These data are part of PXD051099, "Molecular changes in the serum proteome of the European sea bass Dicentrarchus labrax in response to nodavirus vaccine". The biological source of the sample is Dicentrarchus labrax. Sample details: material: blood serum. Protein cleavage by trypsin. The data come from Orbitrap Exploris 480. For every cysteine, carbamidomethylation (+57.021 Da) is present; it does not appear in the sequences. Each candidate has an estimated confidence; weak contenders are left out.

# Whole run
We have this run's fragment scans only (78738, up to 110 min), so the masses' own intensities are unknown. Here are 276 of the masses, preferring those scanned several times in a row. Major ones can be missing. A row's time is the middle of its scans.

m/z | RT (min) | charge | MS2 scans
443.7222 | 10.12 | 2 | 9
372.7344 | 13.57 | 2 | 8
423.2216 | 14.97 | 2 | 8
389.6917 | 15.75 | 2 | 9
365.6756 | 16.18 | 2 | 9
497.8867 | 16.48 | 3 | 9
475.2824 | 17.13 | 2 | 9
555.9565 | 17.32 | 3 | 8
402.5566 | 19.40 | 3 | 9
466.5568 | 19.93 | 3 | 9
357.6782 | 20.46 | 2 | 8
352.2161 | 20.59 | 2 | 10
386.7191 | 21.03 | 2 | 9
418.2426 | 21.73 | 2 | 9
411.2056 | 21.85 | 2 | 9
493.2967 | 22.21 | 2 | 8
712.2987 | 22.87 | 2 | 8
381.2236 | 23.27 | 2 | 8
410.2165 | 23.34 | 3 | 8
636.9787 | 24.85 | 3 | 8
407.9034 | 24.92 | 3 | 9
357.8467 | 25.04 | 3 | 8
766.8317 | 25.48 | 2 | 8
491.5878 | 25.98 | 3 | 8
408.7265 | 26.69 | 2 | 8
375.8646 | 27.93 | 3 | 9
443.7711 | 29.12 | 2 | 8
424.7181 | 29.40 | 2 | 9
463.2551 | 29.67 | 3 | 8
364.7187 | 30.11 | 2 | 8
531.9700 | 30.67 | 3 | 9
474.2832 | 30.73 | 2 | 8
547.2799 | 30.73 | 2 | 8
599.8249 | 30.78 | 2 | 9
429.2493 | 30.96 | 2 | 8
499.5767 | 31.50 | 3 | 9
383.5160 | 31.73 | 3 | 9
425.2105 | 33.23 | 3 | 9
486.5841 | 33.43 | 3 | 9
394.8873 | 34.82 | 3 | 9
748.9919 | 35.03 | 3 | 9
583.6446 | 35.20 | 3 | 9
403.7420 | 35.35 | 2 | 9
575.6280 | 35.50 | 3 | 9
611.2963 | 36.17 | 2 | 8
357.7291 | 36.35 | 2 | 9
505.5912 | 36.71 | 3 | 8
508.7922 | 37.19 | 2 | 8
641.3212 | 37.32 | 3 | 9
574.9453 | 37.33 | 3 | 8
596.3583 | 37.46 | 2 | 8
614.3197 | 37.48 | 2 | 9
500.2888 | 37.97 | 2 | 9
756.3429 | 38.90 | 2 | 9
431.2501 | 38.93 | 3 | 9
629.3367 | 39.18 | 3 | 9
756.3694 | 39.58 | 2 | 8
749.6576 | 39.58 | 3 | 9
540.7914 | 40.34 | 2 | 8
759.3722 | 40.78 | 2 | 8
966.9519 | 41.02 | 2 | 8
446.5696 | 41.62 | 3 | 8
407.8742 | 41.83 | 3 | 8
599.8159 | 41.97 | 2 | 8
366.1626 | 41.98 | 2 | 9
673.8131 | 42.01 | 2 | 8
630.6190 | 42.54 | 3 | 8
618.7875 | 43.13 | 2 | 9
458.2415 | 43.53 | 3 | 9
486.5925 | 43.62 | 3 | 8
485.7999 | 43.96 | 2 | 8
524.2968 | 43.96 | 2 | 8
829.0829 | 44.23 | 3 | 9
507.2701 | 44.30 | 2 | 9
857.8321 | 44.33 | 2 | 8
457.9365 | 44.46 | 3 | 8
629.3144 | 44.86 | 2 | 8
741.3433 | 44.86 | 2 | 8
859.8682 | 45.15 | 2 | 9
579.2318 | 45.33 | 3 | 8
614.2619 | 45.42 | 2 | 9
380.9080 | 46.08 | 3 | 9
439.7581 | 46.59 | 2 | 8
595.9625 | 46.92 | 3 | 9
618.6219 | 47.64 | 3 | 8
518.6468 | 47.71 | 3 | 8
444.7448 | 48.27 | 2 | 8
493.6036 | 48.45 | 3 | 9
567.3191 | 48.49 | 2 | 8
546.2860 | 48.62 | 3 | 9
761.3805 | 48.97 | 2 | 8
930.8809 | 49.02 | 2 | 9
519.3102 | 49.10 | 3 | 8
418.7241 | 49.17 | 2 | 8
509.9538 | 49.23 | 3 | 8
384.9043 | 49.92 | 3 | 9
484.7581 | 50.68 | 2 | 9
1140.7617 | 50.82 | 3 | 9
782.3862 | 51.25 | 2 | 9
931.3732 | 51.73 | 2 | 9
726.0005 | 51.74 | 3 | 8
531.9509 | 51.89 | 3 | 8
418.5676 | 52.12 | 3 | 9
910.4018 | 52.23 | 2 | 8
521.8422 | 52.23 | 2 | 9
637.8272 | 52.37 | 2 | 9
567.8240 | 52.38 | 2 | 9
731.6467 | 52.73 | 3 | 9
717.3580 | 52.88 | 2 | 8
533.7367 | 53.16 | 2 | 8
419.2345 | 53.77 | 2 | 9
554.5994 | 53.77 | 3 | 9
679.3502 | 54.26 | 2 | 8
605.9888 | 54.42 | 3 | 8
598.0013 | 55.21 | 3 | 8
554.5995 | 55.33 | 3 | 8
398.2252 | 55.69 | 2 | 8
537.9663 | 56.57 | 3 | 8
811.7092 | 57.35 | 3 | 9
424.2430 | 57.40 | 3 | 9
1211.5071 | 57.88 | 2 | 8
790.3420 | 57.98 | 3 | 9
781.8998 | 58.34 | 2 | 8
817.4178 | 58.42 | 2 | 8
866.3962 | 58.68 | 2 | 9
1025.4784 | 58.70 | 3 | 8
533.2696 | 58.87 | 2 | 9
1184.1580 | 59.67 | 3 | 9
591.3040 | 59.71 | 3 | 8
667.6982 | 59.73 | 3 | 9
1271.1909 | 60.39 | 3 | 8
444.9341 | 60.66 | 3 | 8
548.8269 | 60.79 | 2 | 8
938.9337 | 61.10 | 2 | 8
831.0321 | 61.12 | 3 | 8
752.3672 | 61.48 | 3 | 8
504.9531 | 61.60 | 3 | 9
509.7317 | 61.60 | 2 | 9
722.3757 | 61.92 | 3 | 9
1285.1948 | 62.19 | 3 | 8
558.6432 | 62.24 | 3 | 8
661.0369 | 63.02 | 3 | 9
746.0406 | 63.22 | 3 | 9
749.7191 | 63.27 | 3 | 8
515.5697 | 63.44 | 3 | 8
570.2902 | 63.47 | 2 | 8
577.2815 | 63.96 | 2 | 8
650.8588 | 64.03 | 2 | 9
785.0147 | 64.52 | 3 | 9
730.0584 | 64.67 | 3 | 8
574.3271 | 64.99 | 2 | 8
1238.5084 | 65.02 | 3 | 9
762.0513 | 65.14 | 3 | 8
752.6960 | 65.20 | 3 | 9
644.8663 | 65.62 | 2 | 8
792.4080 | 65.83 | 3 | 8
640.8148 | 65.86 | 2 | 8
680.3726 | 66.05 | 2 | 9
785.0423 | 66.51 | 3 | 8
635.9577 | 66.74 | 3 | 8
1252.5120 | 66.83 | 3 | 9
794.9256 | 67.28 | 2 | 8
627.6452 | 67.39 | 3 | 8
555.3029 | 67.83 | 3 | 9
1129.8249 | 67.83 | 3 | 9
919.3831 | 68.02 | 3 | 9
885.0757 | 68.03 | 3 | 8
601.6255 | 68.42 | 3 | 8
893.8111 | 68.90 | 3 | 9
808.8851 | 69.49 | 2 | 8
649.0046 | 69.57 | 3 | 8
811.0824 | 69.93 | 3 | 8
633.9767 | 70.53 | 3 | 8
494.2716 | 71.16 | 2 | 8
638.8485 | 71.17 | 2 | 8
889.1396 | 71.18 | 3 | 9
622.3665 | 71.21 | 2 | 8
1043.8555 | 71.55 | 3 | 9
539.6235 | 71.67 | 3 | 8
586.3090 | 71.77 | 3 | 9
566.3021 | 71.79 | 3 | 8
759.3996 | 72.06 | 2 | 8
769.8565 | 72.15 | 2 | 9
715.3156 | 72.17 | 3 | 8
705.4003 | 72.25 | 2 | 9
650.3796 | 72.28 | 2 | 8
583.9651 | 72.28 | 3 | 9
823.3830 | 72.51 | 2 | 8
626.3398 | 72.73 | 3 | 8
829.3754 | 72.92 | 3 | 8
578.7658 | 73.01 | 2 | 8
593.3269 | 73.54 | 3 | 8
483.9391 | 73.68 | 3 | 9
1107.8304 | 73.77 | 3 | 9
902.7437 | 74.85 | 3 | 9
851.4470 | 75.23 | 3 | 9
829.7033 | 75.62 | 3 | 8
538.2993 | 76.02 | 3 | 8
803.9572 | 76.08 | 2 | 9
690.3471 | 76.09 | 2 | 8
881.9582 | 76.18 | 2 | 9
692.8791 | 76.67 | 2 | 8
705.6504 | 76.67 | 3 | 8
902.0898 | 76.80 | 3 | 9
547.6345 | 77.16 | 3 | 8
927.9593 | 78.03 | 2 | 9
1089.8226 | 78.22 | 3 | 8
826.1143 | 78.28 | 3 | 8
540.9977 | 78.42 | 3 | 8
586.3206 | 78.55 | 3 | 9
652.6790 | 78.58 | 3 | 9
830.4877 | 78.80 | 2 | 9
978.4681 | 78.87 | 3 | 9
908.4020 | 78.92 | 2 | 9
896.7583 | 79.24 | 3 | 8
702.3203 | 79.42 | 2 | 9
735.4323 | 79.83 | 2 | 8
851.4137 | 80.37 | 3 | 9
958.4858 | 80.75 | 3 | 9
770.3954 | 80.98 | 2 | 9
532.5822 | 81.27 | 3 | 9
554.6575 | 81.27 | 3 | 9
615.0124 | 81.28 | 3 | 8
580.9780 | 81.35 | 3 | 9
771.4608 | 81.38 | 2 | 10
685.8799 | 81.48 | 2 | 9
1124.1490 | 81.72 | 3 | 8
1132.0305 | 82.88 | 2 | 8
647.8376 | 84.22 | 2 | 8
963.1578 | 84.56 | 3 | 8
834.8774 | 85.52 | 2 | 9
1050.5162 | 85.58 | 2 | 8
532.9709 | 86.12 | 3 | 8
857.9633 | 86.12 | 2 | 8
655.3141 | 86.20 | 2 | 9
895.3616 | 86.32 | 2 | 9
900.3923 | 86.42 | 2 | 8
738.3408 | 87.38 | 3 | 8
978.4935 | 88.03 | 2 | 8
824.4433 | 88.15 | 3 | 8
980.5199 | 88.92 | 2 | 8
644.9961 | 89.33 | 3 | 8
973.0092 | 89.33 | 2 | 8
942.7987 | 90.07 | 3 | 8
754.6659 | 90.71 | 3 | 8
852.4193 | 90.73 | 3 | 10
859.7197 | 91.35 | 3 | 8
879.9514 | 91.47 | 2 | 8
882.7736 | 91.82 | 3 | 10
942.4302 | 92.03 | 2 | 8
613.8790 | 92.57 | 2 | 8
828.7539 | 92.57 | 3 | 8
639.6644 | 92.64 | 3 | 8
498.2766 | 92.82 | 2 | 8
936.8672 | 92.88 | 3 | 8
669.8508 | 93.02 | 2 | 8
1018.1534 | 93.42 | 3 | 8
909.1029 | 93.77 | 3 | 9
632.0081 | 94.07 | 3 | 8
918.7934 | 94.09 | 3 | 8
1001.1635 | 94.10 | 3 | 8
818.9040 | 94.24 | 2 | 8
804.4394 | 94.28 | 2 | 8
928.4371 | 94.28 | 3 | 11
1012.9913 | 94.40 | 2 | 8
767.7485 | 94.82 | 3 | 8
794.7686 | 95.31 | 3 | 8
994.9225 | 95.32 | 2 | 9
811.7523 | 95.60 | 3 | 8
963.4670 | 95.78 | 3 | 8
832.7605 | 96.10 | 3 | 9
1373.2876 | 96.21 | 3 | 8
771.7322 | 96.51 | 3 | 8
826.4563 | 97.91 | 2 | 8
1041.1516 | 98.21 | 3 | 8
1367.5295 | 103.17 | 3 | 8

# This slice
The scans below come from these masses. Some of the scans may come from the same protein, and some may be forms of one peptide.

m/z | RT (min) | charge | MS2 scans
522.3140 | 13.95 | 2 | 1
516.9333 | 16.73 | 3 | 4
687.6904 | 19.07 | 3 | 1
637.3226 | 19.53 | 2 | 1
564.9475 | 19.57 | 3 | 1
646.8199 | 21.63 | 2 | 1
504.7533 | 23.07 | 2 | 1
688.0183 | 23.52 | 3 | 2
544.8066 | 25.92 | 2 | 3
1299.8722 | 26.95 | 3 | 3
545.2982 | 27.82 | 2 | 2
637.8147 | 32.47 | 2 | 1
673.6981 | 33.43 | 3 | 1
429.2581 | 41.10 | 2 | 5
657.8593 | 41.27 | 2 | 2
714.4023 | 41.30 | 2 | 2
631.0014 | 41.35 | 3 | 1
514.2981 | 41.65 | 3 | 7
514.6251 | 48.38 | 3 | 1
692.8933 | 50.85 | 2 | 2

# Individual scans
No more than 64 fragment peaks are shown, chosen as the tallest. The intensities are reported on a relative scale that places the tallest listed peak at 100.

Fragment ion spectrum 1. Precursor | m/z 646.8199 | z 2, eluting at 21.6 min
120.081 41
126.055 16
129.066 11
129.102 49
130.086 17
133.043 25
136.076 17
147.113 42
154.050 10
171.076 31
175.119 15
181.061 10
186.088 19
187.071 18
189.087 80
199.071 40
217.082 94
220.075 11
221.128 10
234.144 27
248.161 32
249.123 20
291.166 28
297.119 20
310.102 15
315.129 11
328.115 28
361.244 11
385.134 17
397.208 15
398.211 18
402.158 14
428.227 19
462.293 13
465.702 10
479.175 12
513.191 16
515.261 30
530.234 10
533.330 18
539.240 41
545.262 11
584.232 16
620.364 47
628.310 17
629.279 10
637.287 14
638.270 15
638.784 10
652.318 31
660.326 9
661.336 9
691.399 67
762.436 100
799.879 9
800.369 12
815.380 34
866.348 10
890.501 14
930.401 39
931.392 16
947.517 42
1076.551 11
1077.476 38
Fragment annotation:
147.113	y_1
248.161	y_2
361.244	y_3
462.293	y_4
533.330	y_5
620.364	y_6
691.399	y_7
762.436	y_8
890.501	y_9
947.517	y_10
1076.551	y_11
217.082	b_2
129.102	y_1-H2O
130.086	y_1-NH3
199.071	b_2-H2O
328.115	b_3-H2O
385.134	b_4-H2O
513.191	b_5-H2O
584.232	b_6-H2O
189.087	a_2
186.088	GQ internal
187.071	EG internal
297.119	EGQ-H2O internal
315.129	EGQ internal
Putative peptide: Q[+0.9840]SEGQAASATITK (99%)

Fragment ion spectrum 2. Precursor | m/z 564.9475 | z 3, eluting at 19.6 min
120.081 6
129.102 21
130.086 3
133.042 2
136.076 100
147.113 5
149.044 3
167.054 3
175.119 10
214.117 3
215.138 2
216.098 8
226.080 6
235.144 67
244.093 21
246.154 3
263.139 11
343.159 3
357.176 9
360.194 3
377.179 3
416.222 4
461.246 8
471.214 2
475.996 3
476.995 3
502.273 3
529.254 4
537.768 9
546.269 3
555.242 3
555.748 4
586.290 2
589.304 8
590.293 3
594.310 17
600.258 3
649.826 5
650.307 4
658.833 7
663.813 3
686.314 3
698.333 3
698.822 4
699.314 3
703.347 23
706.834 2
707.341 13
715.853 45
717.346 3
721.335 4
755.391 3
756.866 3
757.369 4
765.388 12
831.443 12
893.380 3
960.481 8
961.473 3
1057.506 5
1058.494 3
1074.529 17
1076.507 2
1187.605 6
Fragment annotation:
175.119	y_1
246.154	y_2
360.194	y_3
461.246	y_4
589.304	y_5
703.347	y_6
831.443	y_7
416.222	y_7^2+
960.481	y_8
1074.529	y_9
537.768	y_9^2+
1187.605	y_10
594.310	y_10^2+
658.833	y_11^2+
715.853	y_12^2+
765.388	y_13^2+
263.139	b_2
377.179	b_3
686.314	y_6-NH3
1057.506	y_9-NH3
529.254	y_9-NH3^2+
649.826	y_11-H2O^2+
707.341	y_12-NH3^2+
756.866	y_13-NH3^2+
235.144	a_2
214.117	VN internal
216.098	TN internal
226.080	NE-H2O internal
244.093	NE internal
343.159	VNE internal
357.176	NEL internal
136.076	Imm-Y
757.369	y_13-NH3^2+ iso1
Putative peptide: YVNELNEKNQTNAR (99%)

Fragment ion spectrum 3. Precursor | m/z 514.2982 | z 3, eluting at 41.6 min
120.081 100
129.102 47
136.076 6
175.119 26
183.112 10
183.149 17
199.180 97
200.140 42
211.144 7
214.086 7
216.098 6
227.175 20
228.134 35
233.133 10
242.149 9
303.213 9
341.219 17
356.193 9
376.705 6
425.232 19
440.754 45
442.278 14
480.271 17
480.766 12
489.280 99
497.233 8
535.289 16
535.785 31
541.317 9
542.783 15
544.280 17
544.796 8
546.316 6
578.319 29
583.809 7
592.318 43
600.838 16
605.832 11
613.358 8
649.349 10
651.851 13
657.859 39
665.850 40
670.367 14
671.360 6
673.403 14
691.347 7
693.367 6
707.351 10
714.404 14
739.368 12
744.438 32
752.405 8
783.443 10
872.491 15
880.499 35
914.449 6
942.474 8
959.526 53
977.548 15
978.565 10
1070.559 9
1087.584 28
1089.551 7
Fragment annotation:
175.119	y_1
303.213	y_2
673.403	y_5
744.438	y_6
872.491	y_7
959.526	y_8
480.271	y_8^2+
1087.584	y_9
600.838	y_10^2+
657.859	y_11^2+
714.404	y_12^2+
227.175	b_2
341.219	b_3
200.140	y_3-NH3^2+
1070.559	y_9-NH3
535.289	y_9-H2O^2+
535.785	y_9-NH3^2+
592.318	y_10-NH3^2+
649.349	y_11-NH3^2+
199.180	a_2
216.098	QS internal
228.134	IN internal
242.149	LQ internal
356.193	NLQ internal
Putative peptide: IINLQSQAEQLKR (99%)

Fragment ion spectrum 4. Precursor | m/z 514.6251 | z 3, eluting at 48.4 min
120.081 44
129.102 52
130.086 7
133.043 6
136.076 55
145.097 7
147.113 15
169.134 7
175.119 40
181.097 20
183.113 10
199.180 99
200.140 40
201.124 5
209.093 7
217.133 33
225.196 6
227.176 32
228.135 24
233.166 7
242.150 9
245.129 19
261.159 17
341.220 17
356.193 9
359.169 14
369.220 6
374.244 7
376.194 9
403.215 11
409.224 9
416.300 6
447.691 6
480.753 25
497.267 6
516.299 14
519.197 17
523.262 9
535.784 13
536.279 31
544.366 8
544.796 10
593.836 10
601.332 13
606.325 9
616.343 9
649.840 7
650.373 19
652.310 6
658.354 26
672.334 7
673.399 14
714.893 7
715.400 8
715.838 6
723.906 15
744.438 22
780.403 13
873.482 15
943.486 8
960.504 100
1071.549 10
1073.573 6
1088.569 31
Against scan 3, the neutral mass is about 0.98 Da heavier. The peaks in common include scan 3's b_2, b_3, y_1, y_5 and y_6. Moved by the same mass, divided by the ion's charge: scan 3's y_7 to 873.482, y_8 to 960.504, y_9 to 1088.569, y_10^2+ to 601.332, y_11^2+ to 658.354.
Fragment annotation:
175.119	y_1
416.300	y_3
673.399	y_5
744.438	y_6
873.482	y_7
960.504	y_8
1088.569	y_9
544.796	y_9^2+
601.332	y_10^2+
658.354	y_11^2+
714.893	y_12^2+
227.176	b_2
341.220	b_3
200.140	y_3-NH3^2+
943.486	y_8-NH3
1071.549	y_9-NH3
535.784	y_9-H2O^2+
536.279	y_9-NH3^2+
649.840	y_11-NH3^2+
199.180	a_2
228.135	IN internal
242.150	LQ internal
356.193	NLQ internal
715.400	y_12^2+ iso1
Putative peptide: IINLQSQ[+0.9840]AEQLKR (99%)

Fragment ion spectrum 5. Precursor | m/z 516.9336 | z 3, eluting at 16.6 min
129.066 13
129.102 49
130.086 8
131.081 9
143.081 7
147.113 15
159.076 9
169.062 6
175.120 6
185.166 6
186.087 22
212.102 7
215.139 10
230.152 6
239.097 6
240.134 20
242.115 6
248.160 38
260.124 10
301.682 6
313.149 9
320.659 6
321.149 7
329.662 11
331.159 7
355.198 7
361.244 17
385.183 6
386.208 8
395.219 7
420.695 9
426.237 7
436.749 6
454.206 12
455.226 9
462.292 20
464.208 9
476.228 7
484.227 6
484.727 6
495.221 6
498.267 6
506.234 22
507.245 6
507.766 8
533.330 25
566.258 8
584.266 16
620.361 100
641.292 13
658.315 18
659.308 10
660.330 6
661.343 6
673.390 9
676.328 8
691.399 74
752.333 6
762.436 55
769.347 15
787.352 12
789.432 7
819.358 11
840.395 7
Against scan 1, the neutral mass is about 256.15 Da heavier. Shared peaks include that scan's y_1, y_2, y_3, y_4, y_5, y_6, y_7 and y_8.
Fragment annotation:
147.113	y_1
248.160	y_2
361.244	y_3
462.292	y_4
533.330	y_5
620.361	y_6
691.399	y_7
762.436	y_8
386.208	b_3
787.352	b_7
129.102	y_1-H2O
130.086	y_1-NH3
301.682	y_6-H2O^2+
673.390	y_7-H2O
436.749	y_9-H2O^2+
240.134	b_2-H2O
455.226	b_4-H2O
584.266	b_5-H2O
641.292	b_6-H2O
321.149	b_6-H2O^2+
769.347	b_7-H2O
420.695	b_8-H2O^2+
230.152	a_2
131.081	AS-CO internal
143.081	AA internal
159.076	AS internal
186.087	GQ internal
215.139	TI internal
242.115	SAT-H2O internal
260.124	SAT internal
331.159	ASAT internal
Putative peptide: EKQSEGQAASATITK (99%)

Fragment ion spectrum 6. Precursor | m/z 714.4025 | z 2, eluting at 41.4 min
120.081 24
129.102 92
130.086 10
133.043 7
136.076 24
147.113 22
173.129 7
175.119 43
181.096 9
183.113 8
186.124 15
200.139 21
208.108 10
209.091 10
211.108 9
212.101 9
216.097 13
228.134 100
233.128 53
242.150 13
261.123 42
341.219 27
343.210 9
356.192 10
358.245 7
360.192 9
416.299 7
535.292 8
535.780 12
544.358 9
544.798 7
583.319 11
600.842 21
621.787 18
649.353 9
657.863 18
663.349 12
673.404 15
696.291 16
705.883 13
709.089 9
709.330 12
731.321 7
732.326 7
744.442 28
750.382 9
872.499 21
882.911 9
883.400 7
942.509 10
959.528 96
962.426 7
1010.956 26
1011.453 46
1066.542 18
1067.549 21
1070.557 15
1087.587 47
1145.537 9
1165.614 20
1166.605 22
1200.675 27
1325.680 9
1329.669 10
Compared with scan 3, the neutral mass is about 113.08 Da lighter. Recurring here: scan 3's y_1, y_5, y_6, y_7, y_8, y_9, y_10^2+ and y_11^2+. Shifted by that mass: scan 3's b_3 to 228.134 (b_2 here).
Fragment annotation:
175.119	y_1
416.299	y_3
544.358	y_4
673.404	y_5
744.442	y_6
872.499	y_7
959.528	y_8
1087.587	y_9
1200.675	y_10
600.842	y_10^2+
657.863	y_11^2+
228.134	b_2
341.219	b_3
942.509	y_8-NH3
1070.557	y_9-NH3
535.292	y_9-H2O^2+
535.780	y_9-NH3^2+
649.353	y_11-NH3^2+
211.108	b_2-NH3
200.139	a_2
705.883	parent-NH3^2+
216.097	QS internal
242.150	LQ internal
356.192	NLQ internal
Putative peptide: INLQSQAEQLKR (99%)

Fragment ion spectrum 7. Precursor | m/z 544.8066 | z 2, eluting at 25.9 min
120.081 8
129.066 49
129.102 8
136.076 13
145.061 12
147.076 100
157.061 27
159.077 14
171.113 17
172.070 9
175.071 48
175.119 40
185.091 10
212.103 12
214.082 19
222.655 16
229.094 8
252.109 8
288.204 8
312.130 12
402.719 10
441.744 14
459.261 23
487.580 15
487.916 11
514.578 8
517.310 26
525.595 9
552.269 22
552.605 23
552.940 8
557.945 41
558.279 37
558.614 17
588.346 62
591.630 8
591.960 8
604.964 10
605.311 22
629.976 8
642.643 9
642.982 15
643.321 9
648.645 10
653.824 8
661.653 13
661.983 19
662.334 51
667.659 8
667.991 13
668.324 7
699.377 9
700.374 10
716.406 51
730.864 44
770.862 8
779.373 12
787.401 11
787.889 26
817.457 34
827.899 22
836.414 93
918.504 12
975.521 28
Fragment annotation:
175.119	y_1
288.204	y_2
517.310	y_4
588.346	y_5
716.406	y_6
817.457	y_7
918.504	y_8
975.521	y_9
171.113	b_2
699.377	y_6-NH3
Putative peptide: LGTTQATQLR (99%)

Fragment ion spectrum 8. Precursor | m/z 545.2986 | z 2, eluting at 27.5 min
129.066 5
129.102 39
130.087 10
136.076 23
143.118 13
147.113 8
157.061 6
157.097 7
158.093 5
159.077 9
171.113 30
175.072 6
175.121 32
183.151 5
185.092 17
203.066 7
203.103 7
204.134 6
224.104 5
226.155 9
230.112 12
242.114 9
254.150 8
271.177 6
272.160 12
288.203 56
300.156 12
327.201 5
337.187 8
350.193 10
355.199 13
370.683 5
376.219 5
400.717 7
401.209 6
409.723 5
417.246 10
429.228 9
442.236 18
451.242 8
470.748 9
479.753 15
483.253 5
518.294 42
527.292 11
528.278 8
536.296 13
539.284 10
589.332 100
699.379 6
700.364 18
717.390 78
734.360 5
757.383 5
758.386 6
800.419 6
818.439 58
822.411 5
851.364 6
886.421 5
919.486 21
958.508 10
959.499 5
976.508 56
Compared with scan 7, this peptide measures about 0.98 Da heavier. Recurring here: that scan's b_2, y_1 and y_2. Moved by the same mass: that scan's y_4 to 518.294, y_5 to 589.332, y_6 to 717.390, y_7 to 818.439, y_8 to 919.486.
Fragment annotation:
175.121	y_1
288.203	y_2
417.246	y_3
518.294	y_4
589.332	y_5
717.390	y_6
818.439	y_7
409.723	y_7^2+
919.486	y_8
976.508	y_9
171.113	b_2
272.160	b_3
158.093	y_1-NH3
271.177	y_2-NH3
699.379	y_6-H2O
700.364	y_6-NH3
350.193	y_6-H2O^2+
400.717	y_7-H2O^2+
401.209	y_7-NH3^2+
451.242	y_8-H2O^2+
479.753	y_9-H2O^2+
254.150	b_3-H2O
355.199	b_4-H2O
483.253	b_5-H2O
143.118	a_2
536.296	parent-H2O^2+
159.077	GT internal
185.092	TT-H2O internal
203.103	TT internal
230.112	TQ internal
Putative peptide: LGTTQATQ[+0.9840]LR (99%)

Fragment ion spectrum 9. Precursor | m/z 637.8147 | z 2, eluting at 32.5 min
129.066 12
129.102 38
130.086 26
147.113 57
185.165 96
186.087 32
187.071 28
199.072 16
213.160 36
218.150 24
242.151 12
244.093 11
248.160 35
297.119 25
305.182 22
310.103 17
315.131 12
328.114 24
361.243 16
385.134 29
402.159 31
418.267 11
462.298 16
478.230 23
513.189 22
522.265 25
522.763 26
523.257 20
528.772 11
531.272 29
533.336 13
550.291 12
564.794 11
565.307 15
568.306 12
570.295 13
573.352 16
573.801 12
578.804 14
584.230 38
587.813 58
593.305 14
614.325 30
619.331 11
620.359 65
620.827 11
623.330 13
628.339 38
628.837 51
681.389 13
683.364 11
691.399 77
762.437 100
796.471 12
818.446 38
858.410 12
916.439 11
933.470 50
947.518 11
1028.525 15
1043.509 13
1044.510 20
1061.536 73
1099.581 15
Compared with scan 1, the neutral mass is about 18.01 Da lighter. Recurring here: that scan's y_2, y_3, y_4, y_5, y_6, y_7, y_8 and y_10. Moved by the same mass: that scan's b_2 to 199.072.
Fragment annotation:
147.113	y_1
248.160	y_2
361.243	y_3
462.298	y_4
533.336	y_5
620.359	y_6
691.399	y_7
762.437	y_8
947.518	y_10
199.072	b_2
328.114	b_3
385.134	b_4
513.189	b_5
584.230	b_6
129.102	y_1-H2O
130.086	y_1-NH3
310.103	b_3-H2O
297.119	EGQ-H2O internal
315.131	EGQ internal
402.159	SEGQ internal
Putative peptide: [-17.0265]-QSEGQAASATITK (99%)

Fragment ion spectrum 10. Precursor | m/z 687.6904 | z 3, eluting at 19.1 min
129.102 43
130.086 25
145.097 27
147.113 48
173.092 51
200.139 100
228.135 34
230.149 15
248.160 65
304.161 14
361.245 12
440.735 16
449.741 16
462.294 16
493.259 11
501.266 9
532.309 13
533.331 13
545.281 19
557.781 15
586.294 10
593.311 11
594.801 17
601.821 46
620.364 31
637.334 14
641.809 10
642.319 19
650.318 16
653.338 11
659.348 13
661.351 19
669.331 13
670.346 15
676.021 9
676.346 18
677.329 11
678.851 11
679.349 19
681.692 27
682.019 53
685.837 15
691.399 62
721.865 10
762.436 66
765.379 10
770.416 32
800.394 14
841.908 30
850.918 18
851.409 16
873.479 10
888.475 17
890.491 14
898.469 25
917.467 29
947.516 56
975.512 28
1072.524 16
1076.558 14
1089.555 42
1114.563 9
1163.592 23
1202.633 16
Compared with scan 5, the neutral mass is about 512.27 Da heavier. The peaks in common include that scan's y_1, y_2, y_3, y_4, y_5, y_6, y_7 and y_8. Shifted by that mass: scan 5's b_3 to 898.469 (b_7 here).
Fragment annotation:
147.113	y_1
248.160	y_2
361.245	y_3
462.294	y_4
533.331	y_5
620.364	y_6
691.399	y_7
762.436	y_8
890.491	y_9
947.516	y_10
1076.558	y_11
1163.592	y_12
917.467	y_17^2+
228.135	b_2
642.319	b_5
770.416	b_6
898.469	b_7
449.741	b_7^2+
493.259	b_8^2+
1114.563	b_9
557.781	b_9^2+
586.294	b_10^2+
650.318	b_11^2+
685.837	b_12^2+
800.394	b_15^2+
850.918	b_16^2+
129.102	y_1-H2O
130.086	y_1-NH3
230.149	y_2-H2O
873.479	y_9-NH3
440.735	b_7-H2O^2+
641.809	b_11-NH3^2+
677.329	b_12-NH3^2+
841.908	b_16-H2O^2+
200.139	a_2
681.692	parent-H2O^3+
682.019	parent-NH3^3+
145.097	AT-CO internal
173.092	AT internal
Putative peptide: NIEREKQSEGQAASATITK (99%)

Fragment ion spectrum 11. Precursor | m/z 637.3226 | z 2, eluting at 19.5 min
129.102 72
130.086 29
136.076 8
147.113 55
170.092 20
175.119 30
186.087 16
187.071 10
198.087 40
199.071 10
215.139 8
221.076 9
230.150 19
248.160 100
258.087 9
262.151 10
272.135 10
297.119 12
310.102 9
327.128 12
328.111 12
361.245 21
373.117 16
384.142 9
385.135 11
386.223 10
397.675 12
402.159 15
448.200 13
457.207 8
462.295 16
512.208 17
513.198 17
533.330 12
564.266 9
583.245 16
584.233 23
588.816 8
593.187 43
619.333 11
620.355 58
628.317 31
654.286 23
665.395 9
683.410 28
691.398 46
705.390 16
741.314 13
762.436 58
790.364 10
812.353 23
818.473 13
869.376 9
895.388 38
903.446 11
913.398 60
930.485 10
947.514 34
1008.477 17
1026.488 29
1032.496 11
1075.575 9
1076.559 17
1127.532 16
Against scan 9, this peptide measures about 0.98 Da lighter. Shared peaks include scan 9's y_2, y_3, y_4, y_5, y_6, y_7, y_8 and y_10. Moved by the same mass: scan 9's b_2 to 198.087, b_3 to 327.128, b_5 to 512.208, b_6 to 583.245.
Fragment annotation:
147.113	y_1
248.160	y_2
361.245	y_3
462.295	y_4
533.330	y_5
620.355	y_6
691.398	y_7
762.436	y_8
947.514	y_10
1076.559	y_11
198.087	b_2
327.128	b_3
512.208	b_5
583.245	b_6
654.286	b_7
741.314	b_8
812.353	b_9
913.398	b_10
1026.488	b_11
1127.532	b_12
129.102	y_1-H2O
130.086	y_1-NH3
230.150	y_2-H2O
930.485	y_10-NH3
310.102	b_3-NH3
895.388	b_10-H2O
1008.477	b_11-H2O
170.092	a_2
628.317	parent-H2O^2+
186.087	GQ internal
187.071	EG internal
199.071	S[-18.0106]E internal
215.139	TI internal
Putative peptide: QS[-18.0106]EGQAASATITK (75%) / QSE[-18.0106]GQAASATITK (10%)

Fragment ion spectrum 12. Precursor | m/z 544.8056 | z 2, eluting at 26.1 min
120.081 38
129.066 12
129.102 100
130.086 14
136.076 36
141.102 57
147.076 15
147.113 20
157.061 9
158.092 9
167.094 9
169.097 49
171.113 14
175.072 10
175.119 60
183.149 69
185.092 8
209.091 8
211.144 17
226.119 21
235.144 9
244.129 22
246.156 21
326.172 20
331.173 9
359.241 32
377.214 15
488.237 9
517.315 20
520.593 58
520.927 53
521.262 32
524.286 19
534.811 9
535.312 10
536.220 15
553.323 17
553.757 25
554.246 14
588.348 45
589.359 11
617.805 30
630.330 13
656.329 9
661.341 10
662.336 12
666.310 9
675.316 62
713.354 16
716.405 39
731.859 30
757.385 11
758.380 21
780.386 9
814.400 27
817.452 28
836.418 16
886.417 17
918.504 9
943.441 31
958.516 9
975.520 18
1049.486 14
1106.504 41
Same precursor as scan 7 and at about the same time. The peaks in common include that scan's b_2, y_1, y_4, y_5, y_6, y_7, y_8 and y_9.
Fragment annotation:
175.119	y_1
517.315	y_4
588.348	y_5
716.405	y_6
817.452	y_7
918.504	y_8
975.520	y_9
171.113	b_2
158.092	y_1-NH3
656.329	b_7-NH3
Putative peptide: LGTTQATQLR (99%)

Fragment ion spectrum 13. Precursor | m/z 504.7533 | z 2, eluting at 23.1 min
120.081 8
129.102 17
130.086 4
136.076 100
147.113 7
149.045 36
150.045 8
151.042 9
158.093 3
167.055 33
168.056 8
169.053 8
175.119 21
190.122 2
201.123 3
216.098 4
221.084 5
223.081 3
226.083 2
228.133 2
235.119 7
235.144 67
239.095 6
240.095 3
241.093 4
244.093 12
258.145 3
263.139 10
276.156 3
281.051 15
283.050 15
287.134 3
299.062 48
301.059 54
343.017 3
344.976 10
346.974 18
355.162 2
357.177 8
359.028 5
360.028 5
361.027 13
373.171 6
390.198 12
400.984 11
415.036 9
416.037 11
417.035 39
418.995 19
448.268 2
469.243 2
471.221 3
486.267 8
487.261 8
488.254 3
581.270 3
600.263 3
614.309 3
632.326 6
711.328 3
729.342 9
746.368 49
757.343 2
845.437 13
Against scan 2, the neutral mass is about 684.33 Da lighter. Recurring here: scan 2's b_2. Shifted by that mass: that scan's y_7 to 147.113 (y_1 here), y_8 to 276.156 (y_2 here), y_9 to 390.198 (y_3 here).
Fragment annotation:
147.113	y_1
276.156	y_2
390.198	y_3
632.326	y_5
746.368	y_6
845.437	y_7
263.139	b_2
129.102	y_1-H2O
130.086	y_1-NH3
258.145	y_2-H2O
373.171	y_3-NH3
614.309	y_5-H2O
729.342	y_6-NH3
235.144	a_2
357.177	NEL internal
471.221	NELN internal
136.076	Imm-Y
Putative peptide: YVNELNEK (99%)

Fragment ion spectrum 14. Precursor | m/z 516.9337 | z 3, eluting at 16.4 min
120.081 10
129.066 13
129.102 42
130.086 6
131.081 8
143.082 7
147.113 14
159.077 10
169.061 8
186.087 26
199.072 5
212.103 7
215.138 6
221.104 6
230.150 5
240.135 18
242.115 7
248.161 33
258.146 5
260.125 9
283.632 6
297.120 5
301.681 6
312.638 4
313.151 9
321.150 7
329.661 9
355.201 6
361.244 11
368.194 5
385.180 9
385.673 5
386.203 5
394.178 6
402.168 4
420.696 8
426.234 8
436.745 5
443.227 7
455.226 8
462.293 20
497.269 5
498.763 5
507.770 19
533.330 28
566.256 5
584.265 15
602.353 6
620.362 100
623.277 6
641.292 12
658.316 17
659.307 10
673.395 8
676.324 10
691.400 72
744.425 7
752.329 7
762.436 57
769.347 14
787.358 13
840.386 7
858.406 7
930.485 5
The same precursor as scan 5 and at about the same time. Recurring here: scan 5's y_1, y_2, y_3, y_4, y_5, y_6, y_7 and y_8.
Fragment annotation:
147.113	y_1
248.161	y_2
361.244	y_3
462.293	y_4
533.330	y_5
620.362	y_6
691.400	y_7
762.436	y_8
258.146	b_2
386.203	b_3
659.307	b_6
787.358	b_7
129.102	y_1-H2O
130.086	y_1-NH3
602.353	y_6-H2O
301.681	y_6-H2O^2+
673.395	y_7-H2O
744.425	y_8-H2O
436.745	y_9-H2O^2+
930.485	y_10-NH3
240.135	b_2-H2O
368.194	b_3-H2O
455.226	b_4-H2O
584.265	b_5-H2O
641.292	b_6-H2O
321.150	b_6-H2O^2+
769.347	b_7-H2O
385.180	b_7-H2O^2+
385.673	b_7-NH3^2+
840.386	b_8-H2O
420.696	b_8-H2O^2+
230.150	a_2
131.081	AS-CO internal
143.082	AA internal
159.077	AS internal
186.087	GQ internal
215.138	TI internal
242.115	SAT-H2O internal
260.125	SAT internal
Putative peptide: EKQSEGQAASATITK (99%)

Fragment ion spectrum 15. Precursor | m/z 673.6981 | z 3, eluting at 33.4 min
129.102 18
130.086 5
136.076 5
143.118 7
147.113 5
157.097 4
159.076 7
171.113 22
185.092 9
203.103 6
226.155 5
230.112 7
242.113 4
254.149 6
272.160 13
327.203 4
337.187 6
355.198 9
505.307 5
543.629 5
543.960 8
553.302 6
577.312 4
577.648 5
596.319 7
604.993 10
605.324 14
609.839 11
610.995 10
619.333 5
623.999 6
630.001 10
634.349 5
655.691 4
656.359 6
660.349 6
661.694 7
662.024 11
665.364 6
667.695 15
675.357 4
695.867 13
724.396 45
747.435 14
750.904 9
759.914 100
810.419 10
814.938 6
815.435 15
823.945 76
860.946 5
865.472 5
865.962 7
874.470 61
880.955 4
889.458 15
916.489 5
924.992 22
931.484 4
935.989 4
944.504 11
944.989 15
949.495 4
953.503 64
Against scan 8, the neutral mass is about 929.49 Da heavier. Recurring here: scan 8's b_2 and b_3. Moved by the same mass, divided by the ion's charge: that scan's y_7^2+ to 874.470 (y_15^2+ here).
Fragment annotation:
147.113	y_1
505.307	y_4
634.349	y_5
747.435	y_6
949.495	y_8
553.302	y_9^2+
609.839	y_10^2+
724.396	y_12^2+
759.914	y_13^2+
823.945	y_14^2+
874.470	y_15^2+
924.992	y_16^2+
953.503	y_17^2+
171.113	b_2
272.160	b_3
129.102	y_1-H2O
130.086	y_1-NH3
931.484	y_8-H2O
665.364	y_11-NH3^2+
750.904	y_13-H2O^2+
814.938	y_14-H2O^2+
815.435	y_14-NH3^2+
865.962	y_15-NH3^2+
944.504	y_17-H2O^2+
944.989	y_17-NH3^2+
254.149	b_3-H2O
355.198	b_4-H2O
143.118	a_2
667.695	parent-H2O^3+
159.076	GT internal
185.092	TT-H2O internal
203.103	TT internal
230.112	TQ internal
Putative peptide: LGTTQATQLRSDLETTRK (99%)

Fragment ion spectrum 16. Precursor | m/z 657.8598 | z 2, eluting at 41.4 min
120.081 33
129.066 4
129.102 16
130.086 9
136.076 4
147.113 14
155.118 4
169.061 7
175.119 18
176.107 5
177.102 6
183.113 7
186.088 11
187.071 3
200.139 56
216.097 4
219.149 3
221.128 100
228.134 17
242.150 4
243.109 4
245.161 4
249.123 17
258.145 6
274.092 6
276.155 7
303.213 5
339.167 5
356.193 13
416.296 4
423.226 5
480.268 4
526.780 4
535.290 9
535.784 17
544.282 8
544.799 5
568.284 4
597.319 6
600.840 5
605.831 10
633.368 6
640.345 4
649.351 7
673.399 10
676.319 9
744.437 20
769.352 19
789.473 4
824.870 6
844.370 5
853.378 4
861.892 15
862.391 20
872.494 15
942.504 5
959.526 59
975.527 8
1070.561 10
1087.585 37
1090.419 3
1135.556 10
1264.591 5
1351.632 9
Relative to scan 6, this peptide measures about 113.09 Da lighter. Recurring here: scan 6's y_1, y_3, y_5, y_6, y_7, y_8, y_9 and y_10^2+. Moved by the same mass: that scan's b_3 to 228.134 (b_2 here).
Fragment annotation:
175.119	y_1
303.213	y_2
416.296	y_3
673.399	y_5
744.437	y_6
872.494	y_7
959.526	y_8
480.268	y_8^2+
1087.585	y_9
600.840	y_10^2+
228.134	b_2
356.193	b_3
942.504	y_8-NH3
1070.561	y_9-NH3
535.290	y_9-H2O^2+
535.784	y_9-NH3^2+
339.167	b_3-NH3
200.139	a_2
649.351	parent-NH3^2+
216.097	QS internal
242.150	LQ internal
Putative peptide: NLQSQAEQLKR (99%)

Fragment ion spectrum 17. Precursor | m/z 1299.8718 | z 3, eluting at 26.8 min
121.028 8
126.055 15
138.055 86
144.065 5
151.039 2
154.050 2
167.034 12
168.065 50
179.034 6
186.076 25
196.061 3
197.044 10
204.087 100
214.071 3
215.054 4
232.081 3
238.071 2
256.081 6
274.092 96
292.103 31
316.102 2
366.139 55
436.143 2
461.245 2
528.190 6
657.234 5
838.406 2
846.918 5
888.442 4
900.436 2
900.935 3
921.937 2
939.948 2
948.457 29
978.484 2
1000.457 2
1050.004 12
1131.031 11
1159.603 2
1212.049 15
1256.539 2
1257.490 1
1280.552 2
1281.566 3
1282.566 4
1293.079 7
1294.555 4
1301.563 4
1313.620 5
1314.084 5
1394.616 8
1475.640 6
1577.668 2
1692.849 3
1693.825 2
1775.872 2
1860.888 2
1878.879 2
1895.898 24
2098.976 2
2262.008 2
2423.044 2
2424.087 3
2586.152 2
Fragment annotation: none made
Putative peptide: unknown

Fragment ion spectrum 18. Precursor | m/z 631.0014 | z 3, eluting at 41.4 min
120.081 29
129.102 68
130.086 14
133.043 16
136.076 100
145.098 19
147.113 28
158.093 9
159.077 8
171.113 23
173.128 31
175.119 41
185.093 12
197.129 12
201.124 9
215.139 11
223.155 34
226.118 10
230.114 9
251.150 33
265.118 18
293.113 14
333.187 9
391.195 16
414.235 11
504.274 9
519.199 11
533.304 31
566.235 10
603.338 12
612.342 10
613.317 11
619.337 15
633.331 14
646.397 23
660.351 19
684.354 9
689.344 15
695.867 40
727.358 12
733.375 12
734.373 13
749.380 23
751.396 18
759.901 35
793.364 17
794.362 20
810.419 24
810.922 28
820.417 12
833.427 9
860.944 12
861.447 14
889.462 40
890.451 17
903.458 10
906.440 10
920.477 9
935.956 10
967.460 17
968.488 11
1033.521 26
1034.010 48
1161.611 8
Compared with scan 15, this peptide measures about 128.09 Da lighter. Recurring here: scan 15's b_2. Moved by the same mass, divided by the ion's charge: scan 15's y_6 to 619.337 (y_5 here), y_12^2+ to 660.351 (y_11^2+ here), y_13^2+ to 695.867 (y_12^2+ here), y_14^2+ to 759.901 (y_13^2+ here), y_15^2+ to 810.419 (y_14^2+ here).
Fragment annotation:
175.119	y_1
619.337	y_5
734.373	y_6
660.351	y_11^2+
695.867	y_12^2+
759.901	y_13^2+
810.419	y_14^2+
860.944	y_15^2+
889.462	y_16^2+
171.113	b_2
158.093	y_1-NH3
751.396	y_13-NH3^2+
749.380	b_14-NH3^2+
414.235	ATQL internal
810.922	y_14^2+ iso1
861.447	y_15^2+ iso1
Putative peptide: LGTTQATQLRSDLETTR (99%)

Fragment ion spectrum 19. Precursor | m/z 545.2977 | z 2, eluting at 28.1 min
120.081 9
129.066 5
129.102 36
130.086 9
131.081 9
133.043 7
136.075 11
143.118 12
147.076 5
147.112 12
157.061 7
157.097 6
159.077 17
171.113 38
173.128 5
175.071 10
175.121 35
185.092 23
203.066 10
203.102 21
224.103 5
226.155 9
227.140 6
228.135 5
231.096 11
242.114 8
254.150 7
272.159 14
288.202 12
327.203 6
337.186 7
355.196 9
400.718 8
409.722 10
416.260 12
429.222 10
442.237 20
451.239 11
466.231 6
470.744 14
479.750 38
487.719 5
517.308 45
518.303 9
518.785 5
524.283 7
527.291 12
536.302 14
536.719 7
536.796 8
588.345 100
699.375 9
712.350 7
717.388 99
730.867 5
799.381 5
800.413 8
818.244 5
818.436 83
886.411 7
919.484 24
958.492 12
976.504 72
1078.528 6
The same precursor as scan 8. A modification may sit on another residue here, which would move the fragments between the two sites. Recurring here: that scan's b_3, y_1, y_2, y_6, y_7, y_7^2+, y_8 and y_9.
Fragment annotation:
175.121	y_1
288.202	y_2
416.260	y_3
517.308	y_4
588.345	y_5
717.388	y_6
818.436	y_7
409.722	y_7^2+
919.484	y_8
976.504	y_9
171.113	b_2
272.159	b_3
699.375	y_6-H2O
400.718	y_7-H2O^2+
451.239	y_8-H2O^2+
958.492	y_9-H2O
479.750	y_9-H2O^2+
254.150	b_3-H2O
355.196	b_4-H2O
143.118	a_2
131.081	GT-CO internal
159.077	GT internal
185.092	TT-H2O internal
203.102	TT internal
231.096	TQ[+0.9840] internal
Putative peptide: LGTTQ[+0.9840]ATQLR (99%)

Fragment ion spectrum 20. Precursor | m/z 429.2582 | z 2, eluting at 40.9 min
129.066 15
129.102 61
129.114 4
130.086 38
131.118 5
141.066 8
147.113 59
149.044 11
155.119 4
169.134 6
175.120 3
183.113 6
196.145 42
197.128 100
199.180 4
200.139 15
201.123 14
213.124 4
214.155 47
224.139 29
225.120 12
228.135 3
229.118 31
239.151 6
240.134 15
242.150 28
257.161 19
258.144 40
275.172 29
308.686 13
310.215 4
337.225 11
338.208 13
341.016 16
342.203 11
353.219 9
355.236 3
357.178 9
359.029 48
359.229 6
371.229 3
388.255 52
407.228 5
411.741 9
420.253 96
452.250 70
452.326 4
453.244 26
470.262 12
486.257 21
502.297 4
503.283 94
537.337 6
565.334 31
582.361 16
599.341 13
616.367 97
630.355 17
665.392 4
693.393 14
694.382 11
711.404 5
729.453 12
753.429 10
Fragment annotation:
147.113	y_1
275.172	y_2
388.255	y_3
503.283	y_4
616.367	y_5
308.686	y_5^2+
729.453	y_6
242.150	b_2
355.236	b_3
470.262	b_4
711.404	b_6
129.102	y_1-H2O
130.086	y_1-NH3
257.161	y_2-H2O
258.144	y_2-NH3
371.229	y_3-NH3
486.257	y_4-NH3
599.341	y_5-NH3
224.139	b_2-H2O
225.120	b_2-NH3
337.225	b_3-H2O
338.208	b_3-NH3
452.250	b_4-H2O
565.334	b_5-H2O
693.393	b_6-H2O
694.382	b_6-NH3
214.155	a_2
420.253	parent-H2O^2+
201.123	LD-CO internal
229.118	LD internal
342.203	LLD internal
357.178	DLQ internal
Putative peptide: QLLDLQK (99%)

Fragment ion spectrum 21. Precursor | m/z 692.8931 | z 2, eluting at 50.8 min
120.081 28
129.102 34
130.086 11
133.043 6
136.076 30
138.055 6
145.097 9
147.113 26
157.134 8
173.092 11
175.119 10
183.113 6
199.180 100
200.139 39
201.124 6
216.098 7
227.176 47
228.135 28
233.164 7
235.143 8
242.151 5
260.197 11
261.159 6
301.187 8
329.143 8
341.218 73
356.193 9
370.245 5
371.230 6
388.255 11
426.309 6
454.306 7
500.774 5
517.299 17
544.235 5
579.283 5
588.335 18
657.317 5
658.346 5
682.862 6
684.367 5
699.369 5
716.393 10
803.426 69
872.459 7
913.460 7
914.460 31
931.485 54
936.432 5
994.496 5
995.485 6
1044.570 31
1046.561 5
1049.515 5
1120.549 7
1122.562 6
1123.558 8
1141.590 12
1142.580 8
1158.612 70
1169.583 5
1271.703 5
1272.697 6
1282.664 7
Relative to scan 3, the neutral mass is about 156.10 Da lighter. Shared peaks include that scan's b_2 and b_3. Shifted by that mass: scan 3's y_2 to 147.113 (y_1 here), y_5 to 517.299 (y_4 here), y_6 to 588.335 (y_5 here), y_7 to 716.393 (y_6 here), y_8 to 803.426 (y_7 here).
Fragment annotation:
147.113	y_1
260.197	y_2
388.255	y_3
517.299	y_4
588.335	y_5
716.393	y_6
803.426	y_7
931.485	y_8
1044.570	y_9
1158.612	y_10
1271.703	y_11
227.176	b_2
341.218	b_3
454.306	b_4
129.102	y_1-H2O
130.086	y_1-NH3
370.245	y_3-H2O
371.230	y_3-NH3
699.369	y_6-NH3
914.460	y_8-NH3
1141.590	y_10-NH3
199.180	a_2
426.309	a_4
200.139	IN-CO internal
216.098	QS internal
228.135	IN internal
242.151	LQ internal
329.143	QAE internal
356.193	NLQ internal
1272.697	y_11 iso1
Putative peptide: IINLQSQAEQLK (99%)

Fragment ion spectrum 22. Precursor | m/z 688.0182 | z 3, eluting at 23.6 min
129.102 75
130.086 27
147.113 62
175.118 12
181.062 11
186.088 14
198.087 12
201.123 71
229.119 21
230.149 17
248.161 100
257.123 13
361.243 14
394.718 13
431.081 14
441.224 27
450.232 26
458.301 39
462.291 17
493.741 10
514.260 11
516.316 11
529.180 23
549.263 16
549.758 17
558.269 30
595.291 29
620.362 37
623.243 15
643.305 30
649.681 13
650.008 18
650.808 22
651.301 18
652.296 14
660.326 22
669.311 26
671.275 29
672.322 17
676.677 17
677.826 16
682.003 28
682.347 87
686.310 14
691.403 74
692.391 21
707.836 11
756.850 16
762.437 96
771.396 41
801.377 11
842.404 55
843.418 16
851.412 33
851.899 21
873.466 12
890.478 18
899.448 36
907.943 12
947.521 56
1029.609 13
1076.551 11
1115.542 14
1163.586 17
Relative to scan 10, the neutral mass is about 0.98 Da heavier. The peaks in common include scan 10's y_4, y_6, y_7, y_8, y_9, y_10, y_11 and y_12. Moved by the same mass, divided by the ion's charge: scan 10's b_2 to 229.119, b_5 to 643.305, b_6 to 771.396, b_7 to 899.448, b_7^2+ to 450.232.
Fragment annotation:
147.113	y_1
248.161	y_2
361.243	y_3
462.291	y_4
620.362	y_6
691.403	y_7
762.437	y_8
890.478	y_9
947.521	y_10
1076.551	y_11
1163.586	y_12
229.119	b_2
514.260	b_4
643.305	b_5
771.396	b_6
899.448	b_7
450.232	b_7^2+
493.741	b_8^2+
1115.542	b_9
558.269	b_9^2+
650.808	b_11^2+
851.412	b_16^2+
907.943	b_17^2+
129.102	y_1-H2O
130.086	y_1-NH3
230.149	y_2-H2O
873.466	y_9-NH3
441.224	b_7-H2O^2+
549.263	b_9-H2O^2+
549.758	b_9-NH3^2+
677.826	b_12-NH3^2+
756.850	b_14-NH3^2+
842.404	b_16-H2O^2+
201.123	a_2
682.003	parent-H2O^3+
682.347	parent-NH3^3+
186.088	GQ internal
257.123	GQA internal
Putative peptide: N[+0.9840]IEREKQSEGQAASATITK (95%)

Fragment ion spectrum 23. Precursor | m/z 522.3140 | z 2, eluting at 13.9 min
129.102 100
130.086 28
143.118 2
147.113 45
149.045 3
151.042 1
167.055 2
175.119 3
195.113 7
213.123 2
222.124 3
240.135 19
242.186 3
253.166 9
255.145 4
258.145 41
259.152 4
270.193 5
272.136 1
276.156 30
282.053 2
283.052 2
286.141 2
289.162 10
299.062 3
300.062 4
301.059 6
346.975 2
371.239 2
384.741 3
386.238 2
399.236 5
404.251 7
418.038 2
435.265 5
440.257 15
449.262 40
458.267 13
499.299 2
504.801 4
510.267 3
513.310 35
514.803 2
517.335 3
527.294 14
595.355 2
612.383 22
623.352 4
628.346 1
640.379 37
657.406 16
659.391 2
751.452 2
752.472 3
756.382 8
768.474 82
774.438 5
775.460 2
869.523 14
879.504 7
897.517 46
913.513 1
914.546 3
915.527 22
Fragment annotation:
147.113	y_1
276.156	y_2
404.251	y_3
517.335	y_4
774.438	y_6
270.193	b_2
399.236	b_3
527.294	b_4
640.379	b_5
768.474	b_6
384.741	b_6^2+
897.517	b_7
449.262	b_7^2+
129.102	y_1-H2O
130.086	y_1-NH3
258.145	y_2-H2O
386.238	y_3-H2O
913.513	y_7-NH3
253.166	b_2-NH3
510.267	b_4-NH3
255.145	b_4-H2O^2+
623.352	b_5-NH3
751.452	b_6-NH3
879.504	b_7-H2O
440.257	b_7-H2O^2+
371.239	a_3
499.299	a_4
612.383	a_5
869.523	a_7
513.310	parent-H2O^2+
242.186	LK internal
Putative peptide: LREQLKEK (99%)

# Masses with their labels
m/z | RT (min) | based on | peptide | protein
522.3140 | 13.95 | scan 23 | LREQLKEK | si:ch211-14a17.10
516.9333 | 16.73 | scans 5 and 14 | EKQSEGQAASATITK | si:ch211-14a17.10
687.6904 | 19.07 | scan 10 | NIEREKQSEGQAASATITK | si:ch211-14a17.10
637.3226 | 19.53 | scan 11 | QS[-18.0106]EGQAASATITK (site uncertain) | si:ch211-14a17.10
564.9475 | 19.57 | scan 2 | YVNELNEKNQTNAR | si:ch211-14a17.10
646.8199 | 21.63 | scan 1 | Q[+0.9840]SEGQAASATITK | si:ch211-14a17.10
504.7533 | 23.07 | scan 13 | YVNELNEK | si:ch211-14a17.10
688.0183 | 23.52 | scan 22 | N[+0.9840]IEREKQSEGQAASATITK | si:ch211-14a17.10
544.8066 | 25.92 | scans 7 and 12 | LGTTQATQLR | si:ch211-14a17.10
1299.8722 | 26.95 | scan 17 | unassigned | -
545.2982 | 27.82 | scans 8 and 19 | LGTTQ[+0.9840]ATQLR | si:ch211-14a17.10
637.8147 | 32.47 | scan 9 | [-17.0265]-QSEGQAASATITK | si:ch211-14a17.10
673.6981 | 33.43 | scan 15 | LGTTQATQLRSDLETTRK | si:ch211-14a17.10
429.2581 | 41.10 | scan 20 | QLLDLQK | si:ch211-14a17.10
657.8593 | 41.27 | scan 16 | NLQSQAEQLKR | si:ch211-14a17.10
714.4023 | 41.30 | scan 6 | INLQSQAEQLKR | si:ch211-14a17.10
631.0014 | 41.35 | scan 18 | LGTTQATQLRSDLETTR | si:ch211-14a17.10
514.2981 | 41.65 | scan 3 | IINLQSQAEQLKR | si:ch211-14a17.10
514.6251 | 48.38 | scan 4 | IINLQSQ[+0.9840]AEQLKR | si:ch211-14a17.10
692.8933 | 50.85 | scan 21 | IINLQSQAEQLK | si:ch211-14a17.10

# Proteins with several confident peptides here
- Scans 1, 2, 3, 4, 5, 6, 7, 8, 9, 10, 11, 12, 13, 14, 15, 16, 18, 19, 20, 21, 22 and 23: 14 peptides of B30.2/SPRY domain-containing protein (si:ch211-14a17.10, A0A8P4GA14). These scans cover residues 869-906, 911-924 and 938-964 of its 1580 residues.